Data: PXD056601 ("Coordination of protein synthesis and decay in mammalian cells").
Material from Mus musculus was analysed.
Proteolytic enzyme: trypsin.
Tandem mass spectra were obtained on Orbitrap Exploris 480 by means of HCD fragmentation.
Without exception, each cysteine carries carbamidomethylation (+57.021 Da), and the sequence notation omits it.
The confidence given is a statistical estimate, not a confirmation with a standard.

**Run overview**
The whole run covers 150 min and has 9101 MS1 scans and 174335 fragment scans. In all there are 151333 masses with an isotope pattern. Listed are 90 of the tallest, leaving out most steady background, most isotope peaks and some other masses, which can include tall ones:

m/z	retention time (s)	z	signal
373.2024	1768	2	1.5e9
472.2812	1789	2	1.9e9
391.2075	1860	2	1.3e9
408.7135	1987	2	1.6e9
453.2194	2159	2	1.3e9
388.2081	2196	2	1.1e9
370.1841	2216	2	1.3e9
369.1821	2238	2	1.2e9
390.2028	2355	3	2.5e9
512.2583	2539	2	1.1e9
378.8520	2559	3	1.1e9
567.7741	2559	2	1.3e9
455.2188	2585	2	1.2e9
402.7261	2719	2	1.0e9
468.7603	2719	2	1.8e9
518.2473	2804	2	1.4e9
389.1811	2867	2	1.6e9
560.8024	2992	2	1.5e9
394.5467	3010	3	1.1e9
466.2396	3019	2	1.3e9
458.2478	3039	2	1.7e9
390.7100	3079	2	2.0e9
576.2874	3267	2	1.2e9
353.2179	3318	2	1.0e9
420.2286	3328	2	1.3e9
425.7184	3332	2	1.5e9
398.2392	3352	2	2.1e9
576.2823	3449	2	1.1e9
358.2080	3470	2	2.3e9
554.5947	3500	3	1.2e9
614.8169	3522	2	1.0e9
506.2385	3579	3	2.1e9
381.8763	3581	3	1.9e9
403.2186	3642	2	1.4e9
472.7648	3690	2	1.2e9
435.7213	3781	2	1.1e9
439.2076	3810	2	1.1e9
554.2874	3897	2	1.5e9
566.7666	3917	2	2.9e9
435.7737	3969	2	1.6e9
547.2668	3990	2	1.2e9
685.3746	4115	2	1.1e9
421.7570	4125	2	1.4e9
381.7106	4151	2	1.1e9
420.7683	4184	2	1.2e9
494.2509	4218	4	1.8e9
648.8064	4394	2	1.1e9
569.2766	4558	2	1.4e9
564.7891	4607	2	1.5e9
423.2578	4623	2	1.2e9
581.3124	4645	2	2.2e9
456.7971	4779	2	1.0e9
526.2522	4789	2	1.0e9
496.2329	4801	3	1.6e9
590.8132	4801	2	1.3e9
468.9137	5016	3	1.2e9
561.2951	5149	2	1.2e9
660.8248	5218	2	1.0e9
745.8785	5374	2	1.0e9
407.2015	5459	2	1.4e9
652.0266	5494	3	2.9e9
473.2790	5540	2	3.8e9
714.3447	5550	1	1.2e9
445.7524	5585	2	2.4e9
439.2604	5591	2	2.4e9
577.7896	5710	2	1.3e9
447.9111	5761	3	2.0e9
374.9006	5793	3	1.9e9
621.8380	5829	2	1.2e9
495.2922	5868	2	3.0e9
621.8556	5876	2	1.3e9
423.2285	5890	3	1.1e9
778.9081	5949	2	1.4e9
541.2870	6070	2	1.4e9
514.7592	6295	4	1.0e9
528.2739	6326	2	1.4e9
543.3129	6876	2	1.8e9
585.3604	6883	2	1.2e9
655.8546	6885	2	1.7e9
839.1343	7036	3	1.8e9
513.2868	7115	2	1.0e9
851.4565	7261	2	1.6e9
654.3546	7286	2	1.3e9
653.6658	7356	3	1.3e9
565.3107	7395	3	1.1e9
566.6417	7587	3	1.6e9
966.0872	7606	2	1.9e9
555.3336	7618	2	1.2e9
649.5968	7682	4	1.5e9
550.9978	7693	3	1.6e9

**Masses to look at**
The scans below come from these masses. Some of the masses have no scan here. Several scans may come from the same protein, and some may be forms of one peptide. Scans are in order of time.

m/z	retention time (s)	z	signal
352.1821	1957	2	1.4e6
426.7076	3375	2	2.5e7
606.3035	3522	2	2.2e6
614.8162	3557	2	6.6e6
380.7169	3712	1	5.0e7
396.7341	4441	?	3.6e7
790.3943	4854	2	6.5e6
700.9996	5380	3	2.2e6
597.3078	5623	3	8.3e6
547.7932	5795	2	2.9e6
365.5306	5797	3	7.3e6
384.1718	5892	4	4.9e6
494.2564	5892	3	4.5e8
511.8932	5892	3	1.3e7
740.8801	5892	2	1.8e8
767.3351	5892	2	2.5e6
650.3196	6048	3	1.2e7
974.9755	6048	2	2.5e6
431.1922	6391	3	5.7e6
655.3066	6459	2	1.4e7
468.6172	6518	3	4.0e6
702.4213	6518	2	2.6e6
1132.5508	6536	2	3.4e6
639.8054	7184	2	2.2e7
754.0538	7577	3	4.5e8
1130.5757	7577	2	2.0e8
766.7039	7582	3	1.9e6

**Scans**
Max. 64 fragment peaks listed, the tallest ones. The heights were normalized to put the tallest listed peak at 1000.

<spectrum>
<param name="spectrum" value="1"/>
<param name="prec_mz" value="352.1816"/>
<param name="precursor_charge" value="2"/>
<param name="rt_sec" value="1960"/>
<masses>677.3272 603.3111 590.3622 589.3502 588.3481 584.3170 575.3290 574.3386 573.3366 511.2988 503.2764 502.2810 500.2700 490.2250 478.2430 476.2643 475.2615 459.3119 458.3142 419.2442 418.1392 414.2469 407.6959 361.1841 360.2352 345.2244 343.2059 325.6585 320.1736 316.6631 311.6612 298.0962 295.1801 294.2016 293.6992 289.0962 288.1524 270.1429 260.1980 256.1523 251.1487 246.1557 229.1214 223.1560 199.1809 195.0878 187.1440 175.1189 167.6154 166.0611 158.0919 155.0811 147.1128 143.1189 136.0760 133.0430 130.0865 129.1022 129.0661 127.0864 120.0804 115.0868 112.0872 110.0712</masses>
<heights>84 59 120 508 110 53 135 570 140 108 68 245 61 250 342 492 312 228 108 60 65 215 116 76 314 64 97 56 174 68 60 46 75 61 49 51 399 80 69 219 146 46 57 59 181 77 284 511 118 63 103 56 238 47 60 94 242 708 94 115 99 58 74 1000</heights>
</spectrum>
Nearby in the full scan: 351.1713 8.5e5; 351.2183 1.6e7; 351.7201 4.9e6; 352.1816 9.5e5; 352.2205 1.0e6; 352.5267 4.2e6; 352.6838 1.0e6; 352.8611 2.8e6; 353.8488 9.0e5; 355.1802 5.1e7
Suggested sequence: AGPGM[+15.9949]VR (fairly confident)
What each peak is: 112.09: immonium R-NH3; 129.07: b2; 158.09: y1-NH3; 175.12: y1; 256.15: y5-CH4SO^2+; 288.15: y5^2+; 316.66: y6^2+; 414.25: y4-CH4SO; 478.24: y4; 511.30: y5-CH4SO

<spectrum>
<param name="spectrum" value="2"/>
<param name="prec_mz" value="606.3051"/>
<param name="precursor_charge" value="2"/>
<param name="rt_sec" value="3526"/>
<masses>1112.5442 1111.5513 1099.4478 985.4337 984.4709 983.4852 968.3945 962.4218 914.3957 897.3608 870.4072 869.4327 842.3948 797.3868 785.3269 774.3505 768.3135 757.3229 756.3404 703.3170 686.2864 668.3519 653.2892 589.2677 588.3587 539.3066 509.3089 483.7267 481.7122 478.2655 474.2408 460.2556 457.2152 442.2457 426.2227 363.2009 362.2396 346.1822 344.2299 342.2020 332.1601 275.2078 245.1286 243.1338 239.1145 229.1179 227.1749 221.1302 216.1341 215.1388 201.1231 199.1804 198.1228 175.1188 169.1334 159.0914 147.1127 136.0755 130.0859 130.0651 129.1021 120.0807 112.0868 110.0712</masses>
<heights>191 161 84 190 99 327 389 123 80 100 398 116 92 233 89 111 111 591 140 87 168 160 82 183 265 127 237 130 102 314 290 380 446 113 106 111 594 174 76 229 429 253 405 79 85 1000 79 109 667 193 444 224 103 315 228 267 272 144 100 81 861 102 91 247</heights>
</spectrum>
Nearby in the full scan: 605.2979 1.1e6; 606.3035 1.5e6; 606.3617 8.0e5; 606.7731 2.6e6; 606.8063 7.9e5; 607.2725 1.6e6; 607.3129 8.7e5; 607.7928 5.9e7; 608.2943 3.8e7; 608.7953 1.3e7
Suggested sequence: no peptide assigned

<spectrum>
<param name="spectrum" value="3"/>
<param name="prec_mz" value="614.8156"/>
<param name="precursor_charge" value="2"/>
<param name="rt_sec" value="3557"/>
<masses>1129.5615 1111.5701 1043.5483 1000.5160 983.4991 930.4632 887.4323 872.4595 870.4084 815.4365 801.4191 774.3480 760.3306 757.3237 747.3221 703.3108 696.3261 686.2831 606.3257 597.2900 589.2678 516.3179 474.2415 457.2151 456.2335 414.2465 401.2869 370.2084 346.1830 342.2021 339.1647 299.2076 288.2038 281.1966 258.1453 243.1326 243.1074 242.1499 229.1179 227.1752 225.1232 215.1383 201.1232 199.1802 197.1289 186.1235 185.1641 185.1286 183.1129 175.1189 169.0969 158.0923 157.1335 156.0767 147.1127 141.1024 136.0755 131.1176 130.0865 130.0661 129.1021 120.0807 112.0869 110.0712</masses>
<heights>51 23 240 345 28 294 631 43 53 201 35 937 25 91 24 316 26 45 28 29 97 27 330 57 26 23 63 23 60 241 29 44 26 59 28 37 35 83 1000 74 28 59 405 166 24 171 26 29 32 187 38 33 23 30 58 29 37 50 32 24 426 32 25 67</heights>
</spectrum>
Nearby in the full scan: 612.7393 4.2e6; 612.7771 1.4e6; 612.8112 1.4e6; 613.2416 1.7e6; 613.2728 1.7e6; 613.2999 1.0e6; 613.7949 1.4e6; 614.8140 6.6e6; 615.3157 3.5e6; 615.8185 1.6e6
Suggested sequence: VEIIANDQGNR (confident)
What each peak is: 112.09: immonium R-NH3; 157.13: internal IA-CO; 158.09: y1-NH3; 175.12: y1; 185.13: internal IA; 199.18: internal II-CO; 201.12: a2; 215.14: internal EI-CO; 225.12: internal EI-H2O; 227.18: internal II; 229.12: b2; 243.13: internal EI; 342.20: b3; 346.18: y3; 456.23: y4-H2O; 457.22: y4-NH3; 474.24: y4; 589.27: y5; 686.28: y6-NH3; 703.31: y6; 757.32: y7-NH3; 774.35: y7; 870.41: y8-NH3; 887.43: y8; 1000.52: y9; 1129.56: y10
Looks chimeric with: GKLDGNQDLIR [z=2] - 186.12: b2; 288.20: y2; 299.21: b3; 401.29: y3; 815.44: y7; 930.46: y8; 1043.55: y9

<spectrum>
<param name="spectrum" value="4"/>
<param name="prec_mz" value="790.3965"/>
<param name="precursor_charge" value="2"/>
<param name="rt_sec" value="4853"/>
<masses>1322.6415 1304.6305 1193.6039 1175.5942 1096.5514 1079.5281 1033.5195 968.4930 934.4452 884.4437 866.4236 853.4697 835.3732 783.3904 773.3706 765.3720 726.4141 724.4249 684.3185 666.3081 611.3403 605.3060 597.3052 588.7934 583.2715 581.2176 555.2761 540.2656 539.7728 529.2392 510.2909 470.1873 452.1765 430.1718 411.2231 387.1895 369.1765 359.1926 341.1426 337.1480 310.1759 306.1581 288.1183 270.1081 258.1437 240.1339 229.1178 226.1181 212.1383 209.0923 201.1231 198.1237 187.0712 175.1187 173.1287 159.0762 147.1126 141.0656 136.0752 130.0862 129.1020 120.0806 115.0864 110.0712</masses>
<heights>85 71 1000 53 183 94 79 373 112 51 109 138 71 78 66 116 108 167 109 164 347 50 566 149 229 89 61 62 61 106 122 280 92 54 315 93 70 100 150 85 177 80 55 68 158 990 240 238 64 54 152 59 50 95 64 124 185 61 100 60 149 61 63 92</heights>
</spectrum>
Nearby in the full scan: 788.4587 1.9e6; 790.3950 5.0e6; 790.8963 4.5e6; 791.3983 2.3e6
Suggested sequence: GTVEPQDEITVTYK (confident)
What each peak is: 129.10: y1-H2O; 130.09: y1-NH3; 136.08: immonium Y; 141.07: b2-H2O; 147.11: y1; 159.08: b2; 173.13: internal TV-CO; 198.12: internal PQ-CO; 201.12: internal TV; 226.12: internal PQ; 229.12: internal VE; 240.13: b3-H2O; 258.14: b3; 310.18: y2; 341.14: internal PQD; 359.19: a4; 369.18: b4-H2O; 387.19: b4; 411.22: y3; 470.19: internal EPQD; 510.29: y4; 539.77: y9-H2O^2+; 540.27: y9-NH3^2+; 583.27: internal PQDEI; 588.79: y10-NH3^2+; 597.31: y10^2+; 611.34: y5; 684.32: internal PQDEIT; 724.42: y6; 853.47: y7; 968.49: y8; 1079.53: y9-NH3; 1096.55: y9; 1175.59: y10-H2O; 1193.60: y10; 1304.63: y11-H2O; 1322.64: y11

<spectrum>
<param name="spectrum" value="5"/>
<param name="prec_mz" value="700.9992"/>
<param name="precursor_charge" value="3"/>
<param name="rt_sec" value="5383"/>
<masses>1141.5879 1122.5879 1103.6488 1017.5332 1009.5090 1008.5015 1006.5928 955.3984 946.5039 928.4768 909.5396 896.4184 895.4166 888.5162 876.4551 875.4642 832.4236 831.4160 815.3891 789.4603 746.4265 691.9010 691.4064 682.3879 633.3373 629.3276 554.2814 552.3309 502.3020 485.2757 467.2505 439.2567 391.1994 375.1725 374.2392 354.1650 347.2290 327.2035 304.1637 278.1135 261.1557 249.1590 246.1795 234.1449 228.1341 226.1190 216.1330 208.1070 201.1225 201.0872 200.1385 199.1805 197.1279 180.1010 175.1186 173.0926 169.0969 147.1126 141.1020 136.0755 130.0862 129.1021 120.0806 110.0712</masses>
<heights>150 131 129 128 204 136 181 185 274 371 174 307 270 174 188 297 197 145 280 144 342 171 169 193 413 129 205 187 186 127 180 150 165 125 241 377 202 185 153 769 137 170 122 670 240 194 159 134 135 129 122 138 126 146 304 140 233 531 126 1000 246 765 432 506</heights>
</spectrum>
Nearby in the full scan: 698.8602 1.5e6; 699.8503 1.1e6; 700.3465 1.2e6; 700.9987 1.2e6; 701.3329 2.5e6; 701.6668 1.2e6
Suggested sequence: KNPGVGN[+0.9840]GDDEAAELMQQVK (leaning); else KN[+0.9840]PGVGNGDDEAAELMQQVK (doubtful)
What each peak is, assuming the first: 129.10: y1-H2O; 130.09: y1-NH3; 147.11: y1; 226.12: b2-NH3; 246.18: y2; 374.24: y3; 485.28: y4-NH3; 502.30: y4; 633.34: y5; 746.43: y6; 875.46: y7; 928.48: y8-H2O; 946.50: y8; 955.40: b10; 1017.53: y9

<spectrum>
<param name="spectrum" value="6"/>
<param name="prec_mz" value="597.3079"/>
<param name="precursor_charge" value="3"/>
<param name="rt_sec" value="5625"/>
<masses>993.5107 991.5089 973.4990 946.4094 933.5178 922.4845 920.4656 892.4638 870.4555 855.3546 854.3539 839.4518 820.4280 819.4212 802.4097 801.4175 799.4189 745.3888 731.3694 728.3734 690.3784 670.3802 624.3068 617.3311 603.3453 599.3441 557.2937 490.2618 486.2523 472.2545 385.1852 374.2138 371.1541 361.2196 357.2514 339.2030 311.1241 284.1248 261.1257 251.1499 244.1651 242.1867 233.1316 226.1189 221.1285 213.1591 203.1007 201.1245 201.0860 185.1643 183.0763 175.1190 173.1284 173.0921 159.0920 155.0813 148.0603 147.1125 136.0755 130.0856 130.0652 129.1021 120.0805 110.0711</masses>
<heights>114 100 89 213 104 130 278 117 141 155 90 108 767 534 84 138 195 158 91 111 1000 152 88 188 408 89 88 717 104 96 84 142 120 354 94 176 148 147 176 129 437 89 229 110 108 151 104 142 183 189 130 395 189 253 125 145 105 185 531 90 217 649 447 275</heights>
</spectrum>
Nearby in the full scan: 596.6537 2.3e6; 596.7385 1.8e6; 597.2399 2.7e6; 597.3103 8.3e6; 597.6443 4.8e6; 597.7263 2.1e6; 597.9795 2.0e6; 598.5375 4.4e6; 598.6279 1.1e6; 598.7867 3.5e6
Suggested sequence: LKEDLAEATESLESVR (confident)
What each peak is: 175.12: y1; 242.19: b2; 361.22: y3; 472.25: y4-H2O; 486.25: b4; 490.26: y4; 599.34: b5; 603.35: y5; 670.38: b6; 690.38: y6; 799.42: b7; 801.42: y7-H2O; 819.42: y7; 870.46: b8; 920.47: y8; 973.50: y9-H2O; 991.51: y9
Looks chimeric with: EATFQMELPK [z=2] - 147.11: y1; 201.09: b2; 244.17: y2; 357.25: y3; 617.33: y5; 745.39: y6; 892.46: y7; 993.51: y8

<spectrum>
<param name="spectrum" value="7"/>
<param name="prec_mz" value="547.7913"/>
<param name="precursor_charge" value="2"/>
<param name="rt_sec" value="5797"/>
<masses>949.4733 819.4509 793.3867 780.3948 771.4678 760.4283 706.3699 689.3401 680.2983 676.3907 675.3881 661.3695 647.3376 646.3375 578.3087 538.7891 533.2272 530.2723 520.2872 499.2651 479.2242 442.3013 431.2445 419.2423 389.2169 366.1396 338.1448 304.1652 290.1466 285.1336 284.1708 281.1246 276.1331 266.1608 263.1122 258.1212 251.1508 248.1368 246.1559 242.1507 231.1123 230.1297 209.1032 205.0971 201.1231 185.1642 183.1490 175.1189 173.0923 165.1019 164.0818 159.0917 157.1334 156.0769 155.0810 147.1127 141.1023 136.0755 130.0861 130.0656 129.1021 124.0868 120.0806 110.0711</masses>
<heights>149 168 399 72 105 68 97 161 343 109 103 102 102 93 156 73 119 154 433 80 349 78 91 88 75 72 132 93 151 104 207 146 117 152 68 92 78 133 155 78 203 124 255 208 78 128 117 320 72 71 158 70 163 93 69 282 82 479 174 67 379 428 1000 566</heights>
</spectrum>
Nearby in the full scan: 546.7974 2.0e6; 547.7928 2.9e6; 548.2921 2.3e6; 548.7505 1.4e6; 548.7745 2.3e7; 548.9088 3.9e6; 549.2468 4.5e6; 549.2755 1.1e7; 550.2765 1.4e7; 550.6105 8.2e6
Suggested sequence: QFLQFFHK (confident)
What each peak is: 110.07: immonium H; 120.08: immonium F; 129.10: y1-H2O; 130.09: y1-NH3; 147.11: y1; 248.14: a2; 258.12: b2-H2O; 266.16: y2-H2O; 276.13: b2; 284.17: y2; 389.22: b3; 431.24: y3; 499.27: b4-H2O; 538.79: p-H2O^2+; 578.31: y4; 646.34: b5-H2O; 689.34: y5-NH3; 706.37: y5; 819.45: y6
Looks chimeric with: FGVLFQDDR [z=2] - 175.12: y1; 205.10: b2; 290.15: y2; 304.17: b3; 533.23: y4; 680.30: y5; 793.39: y6; 949.47: y8

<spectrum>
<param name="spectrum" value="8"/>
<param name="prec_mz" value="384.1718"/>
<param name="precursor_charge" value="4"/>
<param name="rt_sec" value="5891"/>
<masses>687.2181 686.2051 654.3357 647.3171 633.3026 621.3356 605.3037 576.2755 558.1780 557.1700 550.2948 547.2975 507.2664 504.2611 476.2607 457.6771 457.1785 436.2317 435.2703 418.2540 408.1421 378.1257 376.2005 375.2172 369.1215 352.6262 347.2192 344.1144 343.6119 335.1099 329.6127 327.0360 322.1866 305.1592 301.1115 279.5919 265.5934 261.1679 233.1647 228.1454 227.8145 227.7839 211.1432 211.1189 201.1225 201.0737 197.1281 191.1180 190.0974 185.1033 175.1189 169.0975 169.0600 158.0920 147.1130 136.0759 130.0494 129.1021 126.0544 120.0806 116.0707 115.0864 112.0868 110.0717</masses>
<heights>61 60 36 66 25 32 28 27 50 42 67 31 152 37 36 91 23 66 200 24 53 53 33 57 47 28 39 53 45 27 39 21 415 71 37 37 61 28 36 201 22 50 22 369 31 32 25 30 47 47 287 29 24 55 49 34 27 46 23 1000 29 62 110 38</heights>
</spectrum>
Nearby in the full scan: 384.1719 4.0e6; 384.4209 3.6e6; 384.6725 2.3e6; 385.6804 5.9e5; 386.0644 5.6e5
Suggested sequence: ARFEELNADLFR plus an iron(III) ion in place of three protons (+52.911 Da), site not determined (fairly confident)
What each peak is: 112.09: immonium R-NH3; 120.08: immonium F; 158.09: y1-NH3; 175.12: y1; 211.12: b2-NH3; 228.15: b2; 301.11: internal NAD; 305.16: y2-NH3; 322.19: y2; 343.61: b5^2+; 347.22: a3; 375.22: b3; 435.27: y3; 457.18: b7^2+; 550.29: y4; 557.17: b4; 621.34: y5; 686.21: b5

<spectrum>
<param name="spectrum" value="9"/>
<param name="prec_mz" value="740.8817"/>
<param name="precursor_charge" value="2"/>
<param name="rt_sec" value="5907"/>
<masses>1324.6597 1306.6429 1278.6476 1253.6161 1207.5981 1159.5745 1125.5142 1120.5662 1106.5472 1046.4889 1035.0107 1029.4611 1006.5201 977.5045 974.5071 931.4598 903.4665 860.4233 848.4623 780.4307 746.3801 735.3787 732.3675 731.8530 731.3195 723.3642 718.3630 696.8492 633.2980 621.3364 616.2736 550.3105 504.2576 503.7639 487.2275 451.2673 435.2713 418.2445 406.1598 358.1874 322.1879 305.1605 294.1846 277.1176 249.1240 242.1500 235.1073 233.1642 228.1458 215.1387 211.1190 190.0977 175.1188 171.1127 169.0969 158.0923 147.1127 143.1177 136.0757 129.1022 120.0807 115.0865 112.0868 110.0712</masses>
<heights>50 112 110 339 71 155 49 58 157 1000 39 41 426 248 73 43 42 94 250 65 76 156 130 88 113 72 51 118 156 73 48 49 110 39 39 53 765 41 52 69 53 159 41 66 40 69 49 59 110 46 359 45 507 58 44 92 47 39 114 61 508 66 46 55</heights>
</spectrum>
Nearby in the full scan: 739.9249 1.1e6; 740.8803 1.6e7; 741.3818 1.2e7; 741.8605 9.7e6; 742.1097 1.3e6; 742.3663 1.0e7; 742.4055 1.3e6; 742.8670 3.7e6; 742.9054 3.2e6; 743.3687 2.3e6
Against scan 8, this peptide measures about 52.91 Da lighter. Recurring here: scan 8's b2, y1, y2, y3 and y5. Moved by the same mass: that scan's b4 to 504.26, b5 to 633.30.
Suggested sequence: ARFEELNADLFR (confident)
What each peak is: 112.09: immonium R-NH3; 120.08: immonium F; 158.09: y1-NH3; 175.12: y1; 211.12: b2-NH3; 228.15: b2; 249.12: internal FE-CO; 277.12: internal FE; 305.16: y2-NH3; 322.19: y2; 358.19: b3-NH3; 406.16: internal FEE; 418.24: y3-NH3; 435.27: y3; 487.23: b4-NH3; 504.26: b4; 616.27: b5-NH3; 621.34: y5; 633.30: b5; 696.85: y11-NH3^2+; 732.37: p-NH3^2+; 735.38: y6; 746.38: b6; 848.46: y7; 860.42: b7; 903.47: a8; 931.46: b8; 977.50: y8; 1029.46: b9-NH3; 1046.49: b9; 1106.55: y9; 1159.57: b10; 1253.62: y10; 1278.65: a11; 1306.64: b11
Looks chimeric with: GAFSNPETLDLYR [z=2] - 451.27: y3; 1006.52: y8; 1120.57: y9; 1207.60: y10

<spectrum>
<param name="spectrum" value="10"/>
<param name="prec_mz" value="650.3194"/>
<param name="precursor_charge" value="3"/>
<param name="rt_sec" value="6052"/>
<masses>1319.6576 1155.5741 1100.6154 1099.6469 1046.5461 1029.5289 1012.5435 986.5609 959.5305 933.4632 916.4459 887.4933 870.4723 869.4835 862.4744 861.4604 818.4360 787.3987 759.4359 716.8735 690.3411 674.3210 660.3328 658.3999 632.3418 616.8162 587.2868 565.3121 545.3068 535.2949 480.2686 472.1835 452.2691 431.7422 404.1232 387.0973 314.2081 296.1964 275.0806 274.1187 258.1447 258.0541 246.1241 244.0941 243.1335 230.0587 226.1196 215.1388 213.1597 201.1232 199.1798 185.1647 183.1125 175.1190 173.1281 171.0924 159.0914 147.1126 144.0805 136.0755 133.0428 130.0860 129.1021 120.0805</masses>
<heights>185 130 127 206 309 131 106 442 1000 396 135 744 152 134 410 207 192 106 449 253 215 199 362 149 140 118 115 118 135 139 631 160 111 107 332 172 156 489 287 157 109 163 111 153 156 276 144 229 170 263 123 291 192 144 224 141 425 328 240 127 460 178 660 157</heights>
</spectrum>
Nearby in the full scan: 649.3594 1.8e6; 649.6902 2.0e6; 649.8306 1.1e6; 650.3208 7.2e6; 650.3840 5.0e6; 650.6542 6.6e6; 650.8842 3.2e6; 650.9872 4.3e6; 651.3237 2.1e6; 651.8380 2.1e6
Suggested sequence: CNEIISWLDKNQTAEK (confident)
What each peak is: 129.10: y1-H2O; 130.09: y1-NH3; 133.04: a1; 147.11: y1; 159.09: immonium W; 258.05: b2-NH3; 258.14: y2-H2O; 275.08: b2; 296.20: internal IIS-H2O; 314.21: internal IIS; 387.10: b3-NH3; 404.12: b3; 616.82: y10^2+; 660.33: y11^2+; 690.34: y6; 716.87: y12^2+; 818.44: y7; 933.46: y8; 1029.53: y9-NH3; 1046.55: y9; 1319.66: y11

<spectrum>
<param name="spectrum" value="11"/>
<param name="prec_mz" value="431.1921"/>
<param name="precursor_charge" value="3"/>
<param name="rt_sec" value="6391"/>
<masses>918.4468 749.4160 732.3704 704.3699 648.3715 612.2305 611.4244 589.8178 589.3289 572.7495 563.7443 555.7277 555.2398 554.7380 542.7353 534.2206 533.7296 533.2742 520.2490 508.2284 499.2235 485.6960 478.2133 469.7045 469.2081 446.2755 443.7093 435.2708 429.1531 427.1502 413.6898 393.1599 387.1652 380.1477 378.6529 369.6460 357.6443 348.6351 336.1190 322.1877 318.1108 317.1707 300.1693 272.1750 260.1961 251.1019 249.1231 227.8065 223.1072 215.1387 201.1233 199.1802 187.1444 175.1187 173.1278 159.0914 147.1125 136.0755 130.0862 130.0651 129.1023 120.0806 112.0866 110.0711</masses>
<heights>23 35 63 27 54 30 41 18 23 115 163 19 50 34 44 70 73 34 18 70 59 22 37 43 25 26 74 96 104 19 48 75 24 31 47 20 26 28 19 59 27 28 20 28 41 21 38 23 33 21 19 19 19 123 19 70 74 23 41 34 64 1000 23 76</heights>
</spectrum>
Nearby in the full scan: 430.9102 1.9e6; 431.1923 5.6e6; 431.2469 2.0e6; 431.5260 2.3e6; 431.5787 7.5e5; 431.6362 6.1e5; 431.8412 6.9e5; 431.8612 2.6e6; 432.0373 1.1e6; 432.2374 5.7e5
Suggested sequence: unknown

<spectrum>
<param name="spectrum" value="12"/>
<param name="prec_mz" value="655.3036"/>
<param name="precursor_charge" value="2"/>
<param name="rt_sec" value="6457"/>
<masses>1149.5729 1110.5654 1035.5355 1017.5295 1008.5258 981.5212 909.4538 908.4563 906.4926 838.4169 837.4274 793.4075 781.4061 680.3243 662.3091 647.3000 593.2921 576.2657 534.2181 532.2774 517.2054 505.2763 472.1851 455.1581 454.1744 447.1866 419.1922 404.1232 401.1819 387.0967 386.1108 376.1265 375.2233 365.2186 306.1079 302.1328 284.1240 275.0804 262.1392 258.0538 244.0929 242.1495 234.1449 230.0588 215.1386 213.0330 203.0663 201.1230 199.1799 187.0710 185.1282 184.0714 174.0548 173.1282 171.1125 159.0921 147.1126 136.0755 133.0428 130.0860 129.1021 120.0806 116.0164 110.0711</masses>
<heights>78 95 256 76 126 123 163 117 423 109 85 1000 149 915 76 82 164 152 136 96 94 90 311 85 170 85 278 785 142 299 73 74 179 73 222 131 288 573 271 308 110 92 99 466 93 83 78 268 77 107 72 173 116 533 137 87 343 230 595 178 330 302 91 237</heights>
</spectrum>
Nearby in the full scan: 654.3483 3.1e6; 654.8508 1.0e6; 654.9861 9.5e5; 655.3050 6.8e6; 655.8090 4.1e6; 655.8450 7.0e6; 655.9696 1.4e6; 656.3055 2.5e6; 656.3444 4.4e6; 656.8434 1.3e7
Compared with scan 10, this peptide measures about 639.34 Da lighter. Recurring here: that scan's b2, b3 and y1. Shifted by that mass: scan 10's y11 to 680.32 (y5 here).
Suggested sequence: CNEIISW[+31.9898]LDK (fairly confident)
What each peak is: 129.10: y1-H2O; 130.09: y1-NH3; 133.04: a1; 147.11: y1; 159.09: immonium W; 173.13: internal IS-CO; 201.12: internal IS; 244.09: internal NE; 258.05: b2-NH3; 262.14: y2; 275.08: b2; 306.11: internal SW[+31.9898]; 375.22: y3; 376.13: a3; 386.11: b3-H2O; 387.10: b3-NH3; 401.18: internal ISW[+31.9898]-H2O; 404.12: b3; 419.19: internal ISW[+31.9898]; 447.19: internal W[+31.9898]LD; 517.21: b4; 532.28: internal IISW[+31.9898]; 534.22: internal SW[+31.9898]LD; 576.27: y4-NH3; 593.29: y4; 662.31: y5-H2O; 680.32: y5; 793.41: y6; 906.49: y7; 1017.53: y8-H2O; 1035.54: y8; 1149.57: y9

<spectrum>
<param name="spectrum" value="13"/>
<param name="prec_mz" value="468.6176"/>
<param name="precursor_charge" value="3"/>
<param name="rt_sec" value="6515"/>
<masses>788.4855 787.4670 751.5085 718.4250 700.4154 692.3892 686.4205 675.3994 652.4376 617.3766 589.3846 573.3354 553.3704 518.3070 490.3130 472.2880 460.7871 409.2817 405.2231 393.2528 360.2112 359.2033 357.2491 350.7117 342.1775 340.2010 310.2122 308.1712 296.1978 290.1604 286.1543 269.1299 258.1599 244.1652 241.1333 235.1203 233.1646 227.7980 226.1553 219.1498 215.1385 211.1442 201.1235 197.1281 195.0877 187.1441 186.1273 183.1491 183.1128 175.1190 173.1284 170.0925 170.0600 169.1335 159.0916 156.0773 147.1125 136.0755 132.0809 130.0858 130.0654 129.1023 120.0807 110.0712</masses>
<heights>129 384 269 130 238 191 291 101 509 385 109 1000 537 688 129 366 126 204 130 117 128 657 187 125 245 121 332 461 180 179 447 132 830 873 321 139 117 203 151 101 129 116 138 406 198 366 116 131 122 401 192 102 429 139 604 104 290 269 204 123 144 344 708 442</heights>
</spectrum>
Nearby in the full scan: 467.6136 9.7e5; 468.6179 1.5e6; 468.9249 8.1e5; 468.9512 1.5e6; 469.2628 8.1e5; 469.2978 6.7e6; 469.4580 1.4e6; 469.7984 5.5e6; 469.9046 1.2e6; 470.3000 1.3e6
Suggested sequence: HGLPLVTLTLPSR (confident)
What each peak is: 110.07: immonium H; 175.12: y1; 195.09: b2; 290.16: b3-H2O; 308.17: b3; 310.21: internal PLV; 342.18: y3-NH3; 350.71: b7-H2O^2+; 359.20: y3; 405.22: b4; 472.29: y4; 490.31: a5; 518.31: b5; 573.34: y5; 589.38: a6; 617.38: b6; 686.42: y6; 700.42: b7-H2O; 718.43: b7; 787.47: y7
Looks chimeric with: WVVPVLPK [z=2] - 147.11: y1; 244.17: y2; 286.15: b2; 357.25: y3; 553.37: y5; 652.44: y6; 751.51: y7

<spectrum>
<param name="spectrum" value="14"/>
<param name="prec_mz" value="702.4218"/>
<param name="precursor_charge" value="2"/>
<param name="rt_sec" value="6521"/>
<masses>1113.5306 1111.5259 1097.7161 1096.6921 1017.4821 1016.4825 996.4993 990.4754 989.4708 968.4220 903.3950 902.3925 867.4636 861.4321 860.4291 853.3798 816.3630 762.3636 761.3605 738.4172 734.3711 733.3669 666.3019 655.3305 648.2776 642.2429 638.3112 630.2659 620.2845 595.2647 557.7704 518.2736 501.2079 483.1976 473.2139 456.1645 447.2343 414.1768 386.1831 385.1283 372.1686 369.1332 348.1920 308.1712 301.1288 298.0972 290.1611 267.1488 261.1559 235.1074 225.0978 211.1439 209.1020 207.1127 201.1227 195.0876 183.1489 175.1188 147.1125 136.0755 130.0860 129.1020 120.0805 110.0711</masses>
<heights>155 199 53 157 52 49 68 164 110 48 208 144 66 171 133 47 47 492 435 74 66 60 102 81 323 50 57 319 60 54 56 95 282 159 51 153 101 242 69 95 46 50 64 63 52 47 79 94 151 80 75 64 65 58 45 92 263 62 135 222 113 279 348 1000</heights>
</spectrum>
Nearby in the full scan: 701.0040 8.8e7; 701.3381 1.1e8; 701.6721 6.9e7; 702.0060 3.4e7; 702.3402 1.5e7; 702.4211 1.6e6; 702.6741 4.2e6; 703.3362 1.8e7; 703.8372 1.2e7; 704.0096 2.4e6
Same neutral mass as scan 13, at another charge and at about the same time. The peaks in common include that scan's b2, b3 and y1.
Suggested sequence: HGLPLVTLTLPSR (fairly confident)
What each peak is: 110.07: immonium H; 175.12: y1; 195.09: b2; 290.16: b3-H2O; 308.17: b3; 1096.69: y10

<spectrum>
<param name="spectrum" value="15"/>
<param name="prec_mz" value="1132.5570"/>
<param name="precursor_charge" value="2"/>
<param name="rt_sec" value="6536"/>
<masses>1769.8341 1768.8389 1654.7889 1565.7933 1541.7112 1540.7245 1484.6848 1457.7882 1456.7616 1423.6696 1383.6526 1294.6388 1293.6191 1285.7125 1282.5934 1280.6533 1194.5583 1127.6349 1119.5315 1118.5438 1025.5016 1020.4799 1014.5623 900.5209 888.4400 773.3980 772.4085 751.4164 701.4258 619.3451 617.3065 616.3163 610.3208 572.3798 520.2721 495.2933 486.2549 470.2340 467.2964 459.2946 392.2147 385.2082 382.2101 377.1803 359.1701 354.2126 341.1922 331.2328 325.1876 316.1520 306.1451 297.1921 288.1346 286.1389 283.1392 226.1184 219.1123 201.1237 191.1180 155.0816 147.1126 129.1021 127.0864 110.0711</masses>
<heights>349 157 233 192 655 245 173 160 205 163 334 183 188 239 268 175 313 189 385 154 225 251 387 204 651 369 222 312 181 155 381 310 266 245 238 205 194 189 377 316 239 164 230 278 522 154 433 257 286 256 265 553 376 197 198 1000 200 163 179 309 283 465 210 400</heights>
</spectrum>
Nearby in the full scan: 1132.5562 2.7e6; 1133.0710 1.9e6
Suggested sequence: GPAVGIDLGTTYSCVGVFQ[+0.9840]HGK (confident)
What each peak is: 110.07: immonium H; 127.09: a2; 129.10: y1-H2O; 147.11: y1; 155.08: b2; 226.12: b3; 286.14: internal GID; 297.19: a4; 325.19: b4; 341.19: y3; 354.21: a5; 382.21: b5; 385.21: internal VGID; 467.30: a6; 470.23: y4; 495.29: b6; 610.32: b7; 617.31: y5; 773.40: y7; 1119.53: y10; 1282.59: y11; 1383.65: y12; 1484.68: y13; 1541.71: y14; 1654.79: y15; 1769.83: y16

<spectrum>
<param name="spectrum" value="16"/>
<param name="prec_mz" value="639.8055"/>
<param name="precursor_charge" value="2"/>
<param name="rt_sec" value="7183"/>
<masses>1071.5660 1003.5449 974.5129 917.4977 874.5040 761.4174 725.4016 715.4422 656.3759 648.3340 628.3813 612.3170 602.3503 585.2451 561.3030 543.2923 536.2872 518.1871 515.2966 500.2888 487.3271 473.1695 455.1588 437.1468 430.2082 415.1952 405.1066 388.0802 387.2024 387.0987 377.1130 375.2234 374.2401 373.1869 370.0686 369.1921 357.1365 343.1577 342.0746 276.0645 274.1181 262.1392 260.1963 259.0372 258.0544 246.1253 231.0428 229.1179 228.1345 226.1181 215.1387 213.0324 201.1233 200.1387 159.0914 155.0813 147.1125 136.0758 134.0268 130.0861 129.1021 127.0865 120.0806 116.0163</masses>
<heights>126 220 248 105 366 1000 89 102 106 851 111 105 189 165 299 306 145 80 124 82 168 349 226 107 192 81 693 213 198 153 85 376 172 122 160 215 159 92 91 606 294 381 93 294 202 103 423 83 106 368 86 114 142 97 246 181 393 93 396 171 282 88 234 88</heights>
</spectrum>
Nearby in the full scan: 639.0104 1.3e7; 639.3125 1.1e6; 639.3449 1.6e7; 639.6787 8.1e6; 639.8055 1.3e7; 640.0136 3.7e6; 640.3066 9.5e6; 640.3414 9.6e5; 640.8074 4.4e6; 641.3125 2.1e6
Compared with scan 12, the neutral mass is about 31.00 Da lighter. Shared peaks include that scan's y1, y2 and y3.
Suggested sequence: CN[+0.9840]EIISWLDK (confident)
What each peak is: 129.10: y1-H2O; 130.09: y1-NH3; 147.11: y1; 159.09: immonium W; 201.12: internal IS; 229.12: internal LD; 246.13: internal SW-CO; 258.05: b2-H2O; 259.04: b2-NH3; 262.14: y2; 274.12: internal SW; 276.06: b2; 369.19: internal ISW-H2O; 375.22: y3; 377.11: a3; 387.10: b3-H2O; 387.20: internal ISW; 388.08: b3-NH3; 405.11: b3; 415.20: internal WLD; 500.29: internal IISW; 518.19: b4; 543.29: y4-H2O; 561.30: y4; 648.33: y5; 761.42: y6; 874.50: y7; 1003.54: y8

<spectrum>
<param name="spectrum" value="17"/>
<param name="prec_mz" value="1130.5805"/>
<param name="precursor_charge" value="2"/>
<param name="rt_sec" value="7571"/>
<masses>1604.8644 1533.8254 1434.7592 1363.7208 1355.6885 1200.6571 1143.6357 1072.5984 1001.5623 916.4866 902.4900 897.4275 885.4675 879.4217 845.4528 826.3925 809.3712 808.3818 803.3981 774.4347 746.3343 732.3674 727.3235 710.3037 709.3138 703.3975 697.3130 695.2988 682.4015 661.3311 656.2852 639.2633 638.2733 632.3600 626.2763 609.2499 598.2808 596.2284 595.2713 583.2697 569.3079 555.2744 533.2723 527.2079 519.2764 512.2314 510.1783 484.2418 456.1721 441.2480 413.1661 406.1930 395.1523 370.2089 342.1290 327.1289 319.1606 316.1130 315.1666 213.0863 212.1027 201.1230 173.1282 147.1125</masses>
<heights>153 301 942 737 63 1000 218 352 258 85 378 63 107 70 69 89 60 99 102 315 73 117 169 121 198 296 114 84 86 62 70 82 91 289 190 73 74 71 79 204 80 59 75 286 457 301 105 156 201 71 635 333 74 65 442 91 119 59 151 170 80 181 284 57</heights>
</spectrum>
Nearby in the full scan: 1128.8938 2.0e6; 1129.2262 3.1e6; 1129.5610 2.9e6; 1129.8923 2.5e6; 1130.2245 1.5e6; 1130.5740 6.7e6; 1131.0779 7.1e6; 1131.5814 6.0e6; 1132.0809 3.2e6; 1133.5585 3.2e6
Suggested sequence: SINPDEAVAYGAAVQAAILSGDK (confident)
What each peak is: 147.11: y1; 173.13: a2; 201.12: b2; 212.10: internal NP; 213.09: internal PD; 315.17: b3; 316.11: internal DEA; 319.16: y3; 327.13: internal NPD; 342.13: internal PDE; 370.21: internal AAVQ; 406.19: y4; 413.17: internal PDEA; 456.17: internal NPDE; 512.23: internal PDEAV; 519.28: y5; 583.27: internal PDEAVA; 632.36: y6; 638.27: b6-H2O; 639.26: b6-NH3; 656.29: b6; 703.40: y7; 709.31: b7-H2O; 710.30: b7-NH3; 727.32: b7; 774.43: y8; 808.38: b8-H2O; 809.37: b8-NH3; 826.39: b8; 879.42: b9-H2O; 885.47: y9-NH3; 897.43: b9; 902.49: y9; 1001.56: y10; 1072.60: y11; 1143.64: y12; 1200.66: y13; 1363.72: y14; 1434.76: y15; 1533.83: y16; 1604.86: y17

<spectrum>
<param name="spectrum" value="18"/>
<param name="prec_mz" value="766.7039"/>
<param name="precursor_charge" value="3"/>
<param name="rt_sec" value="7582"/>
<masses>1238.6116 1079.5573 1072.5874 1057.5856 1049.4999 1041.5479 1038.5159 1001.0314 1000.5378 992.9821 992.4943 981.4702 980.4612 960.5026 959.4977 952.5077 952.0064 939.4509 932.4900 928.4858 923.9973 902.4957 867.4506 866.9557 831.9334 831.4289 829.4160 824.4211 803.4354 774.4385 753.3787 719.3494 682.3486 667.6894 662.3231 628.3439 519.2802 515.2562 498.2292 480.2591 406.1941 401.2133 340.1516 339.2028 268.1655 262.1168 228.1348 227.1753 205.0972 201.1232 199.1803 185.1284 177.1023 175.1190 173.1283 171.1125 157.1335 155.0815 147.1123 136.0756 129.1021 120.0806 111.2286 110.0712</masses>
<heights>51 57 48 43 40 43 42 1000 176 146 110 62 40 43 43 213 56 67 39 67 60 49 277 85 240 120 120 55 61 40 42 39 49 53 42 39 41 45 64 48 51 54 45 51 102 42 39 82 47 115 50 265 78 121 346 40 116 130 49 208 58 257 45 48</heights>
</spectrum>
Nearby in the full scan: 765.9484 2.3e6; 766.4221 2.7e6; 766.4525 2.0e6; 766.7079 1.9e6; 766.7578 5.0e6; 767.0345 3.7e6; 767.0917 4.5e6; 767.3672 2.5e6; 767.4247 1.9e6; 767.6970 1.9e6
Suggested sequence: SINPDEAVAYGAAVQAAILSGDK with a potassium ion in place of a proton (+37.956 Da); the site is not settled (tentative)
What each peak is: 129.10: y1-H2O; 136.08: immonium Y; 147.11: y1; 173.13: a2; 201.12: b2; 406.19: y4; 519.28: y5; 774.44: y8; 867.45: y18^2+; 902.50: y9; 992.49: y20^2+; 1049.50: y21^2+; 1072.59: y11

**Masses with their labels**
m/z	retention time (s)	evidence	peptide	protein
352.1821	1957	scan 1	AGPGM[+15.9949]VR	Mapre1
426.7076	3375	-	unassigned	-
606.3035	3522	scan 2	unassigned	-
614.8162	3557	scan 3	VEIIANDQGNR	Hspa8 (or a close relative)
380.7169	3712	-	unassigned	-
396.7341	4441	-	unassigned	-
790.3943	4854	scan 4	GTVEPQDEITVTYK	Mcub
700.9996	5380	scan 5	KNPGVGN[+0.9840]GDDEAAELMQQVK (site uncertain)	Mapre1
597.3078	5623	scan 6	LKEDLAEATESLESVR	Mcub
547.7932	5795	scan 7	QFLQFFHK	Mcub
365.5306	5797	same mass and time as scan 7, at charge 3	QFLQFFHK	Mcub
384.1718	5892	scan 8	ARFEELNADLFR with an iron(III) ion in place of three protons (+52.911 Da); the site is not settled	Hspa8 (or a close relative)
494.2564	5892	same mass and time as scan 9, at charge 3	ARFEELNADLFR	Hspa8 (or a close relative)
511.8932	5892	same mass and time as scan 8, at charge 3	ARFEELNADLFR and an iron(III) ion in place of three protons (+52.911 Da), position not fixed by the fragments	Hspa8 (or a close relative)
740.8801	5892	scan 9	ARFEELNADLFR	Hspa8 (or a close relative)
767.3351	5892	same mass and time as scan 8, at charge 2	ARFEELNADLFR + an iron(III) ion in place of three protons (+52.911 Da) (site open)	Hspa8 (or a close relative)
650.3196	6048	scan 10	CNEIISWLDKNQTAEK	Hspa8
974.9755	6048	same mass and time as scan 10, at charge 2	CNEIISWLDKNQTAEK	Hspa8
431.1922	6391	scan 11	unassigned	-
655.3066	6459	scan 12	CNEIISW[+31.9898]LDK	Hspa8
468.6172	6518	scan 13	HGLPLVTLTLPSR	Mcub
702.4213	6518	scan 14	HGLPLVTLTLPSR	Mcub
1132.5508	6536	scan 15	GPAVGIDLGTTYSCVGVFQ[+0.9840]HGK	Hspa8
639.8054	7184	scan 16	CN[+0.9840]EIISWLDK	Hspa8
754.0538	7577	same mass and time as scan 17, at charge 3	SINPDEAVAYGAAVQAAILSGDK	Hspa8
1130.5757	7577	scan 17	SINPDEAVAYGAAVQAAILSGDK	Hspa8
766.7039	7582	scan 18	SINPDEAVAYGAAVQAAILSGDK and a potassium ion in place of a proton (+37.956 Da), position not fixed by the fragments (only a guess)	Hspa8, if the peptide is right

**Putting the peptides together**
- Scans 1 and 5: 2 peptides of Microtubule-associated protein RP/EB family member 1 (Mapre1, Q61166). These scans cover residues 175-201 of its 268 residues.
- Scans 3, 8, 9, 10, 12, 15, 16 and 17: 6 peptides of Heat shock cognate 71 kDa protein (Hspa8, P63017). These scans cover residues 4-36, 300-311, 362-384 and 574-589 of its 646 residues. 2 of the peptides could also come from a close relative. Scan 18 may belong here too.
- Scans 4, 6, 7, 13 and 14: 4 peptides of Calcium uniporter regulatory subunit MCUb, mitochondrial (Mcub, Q810S1). These scans cover residues 61-87, 292-299 and 314-329 of its 345 residues.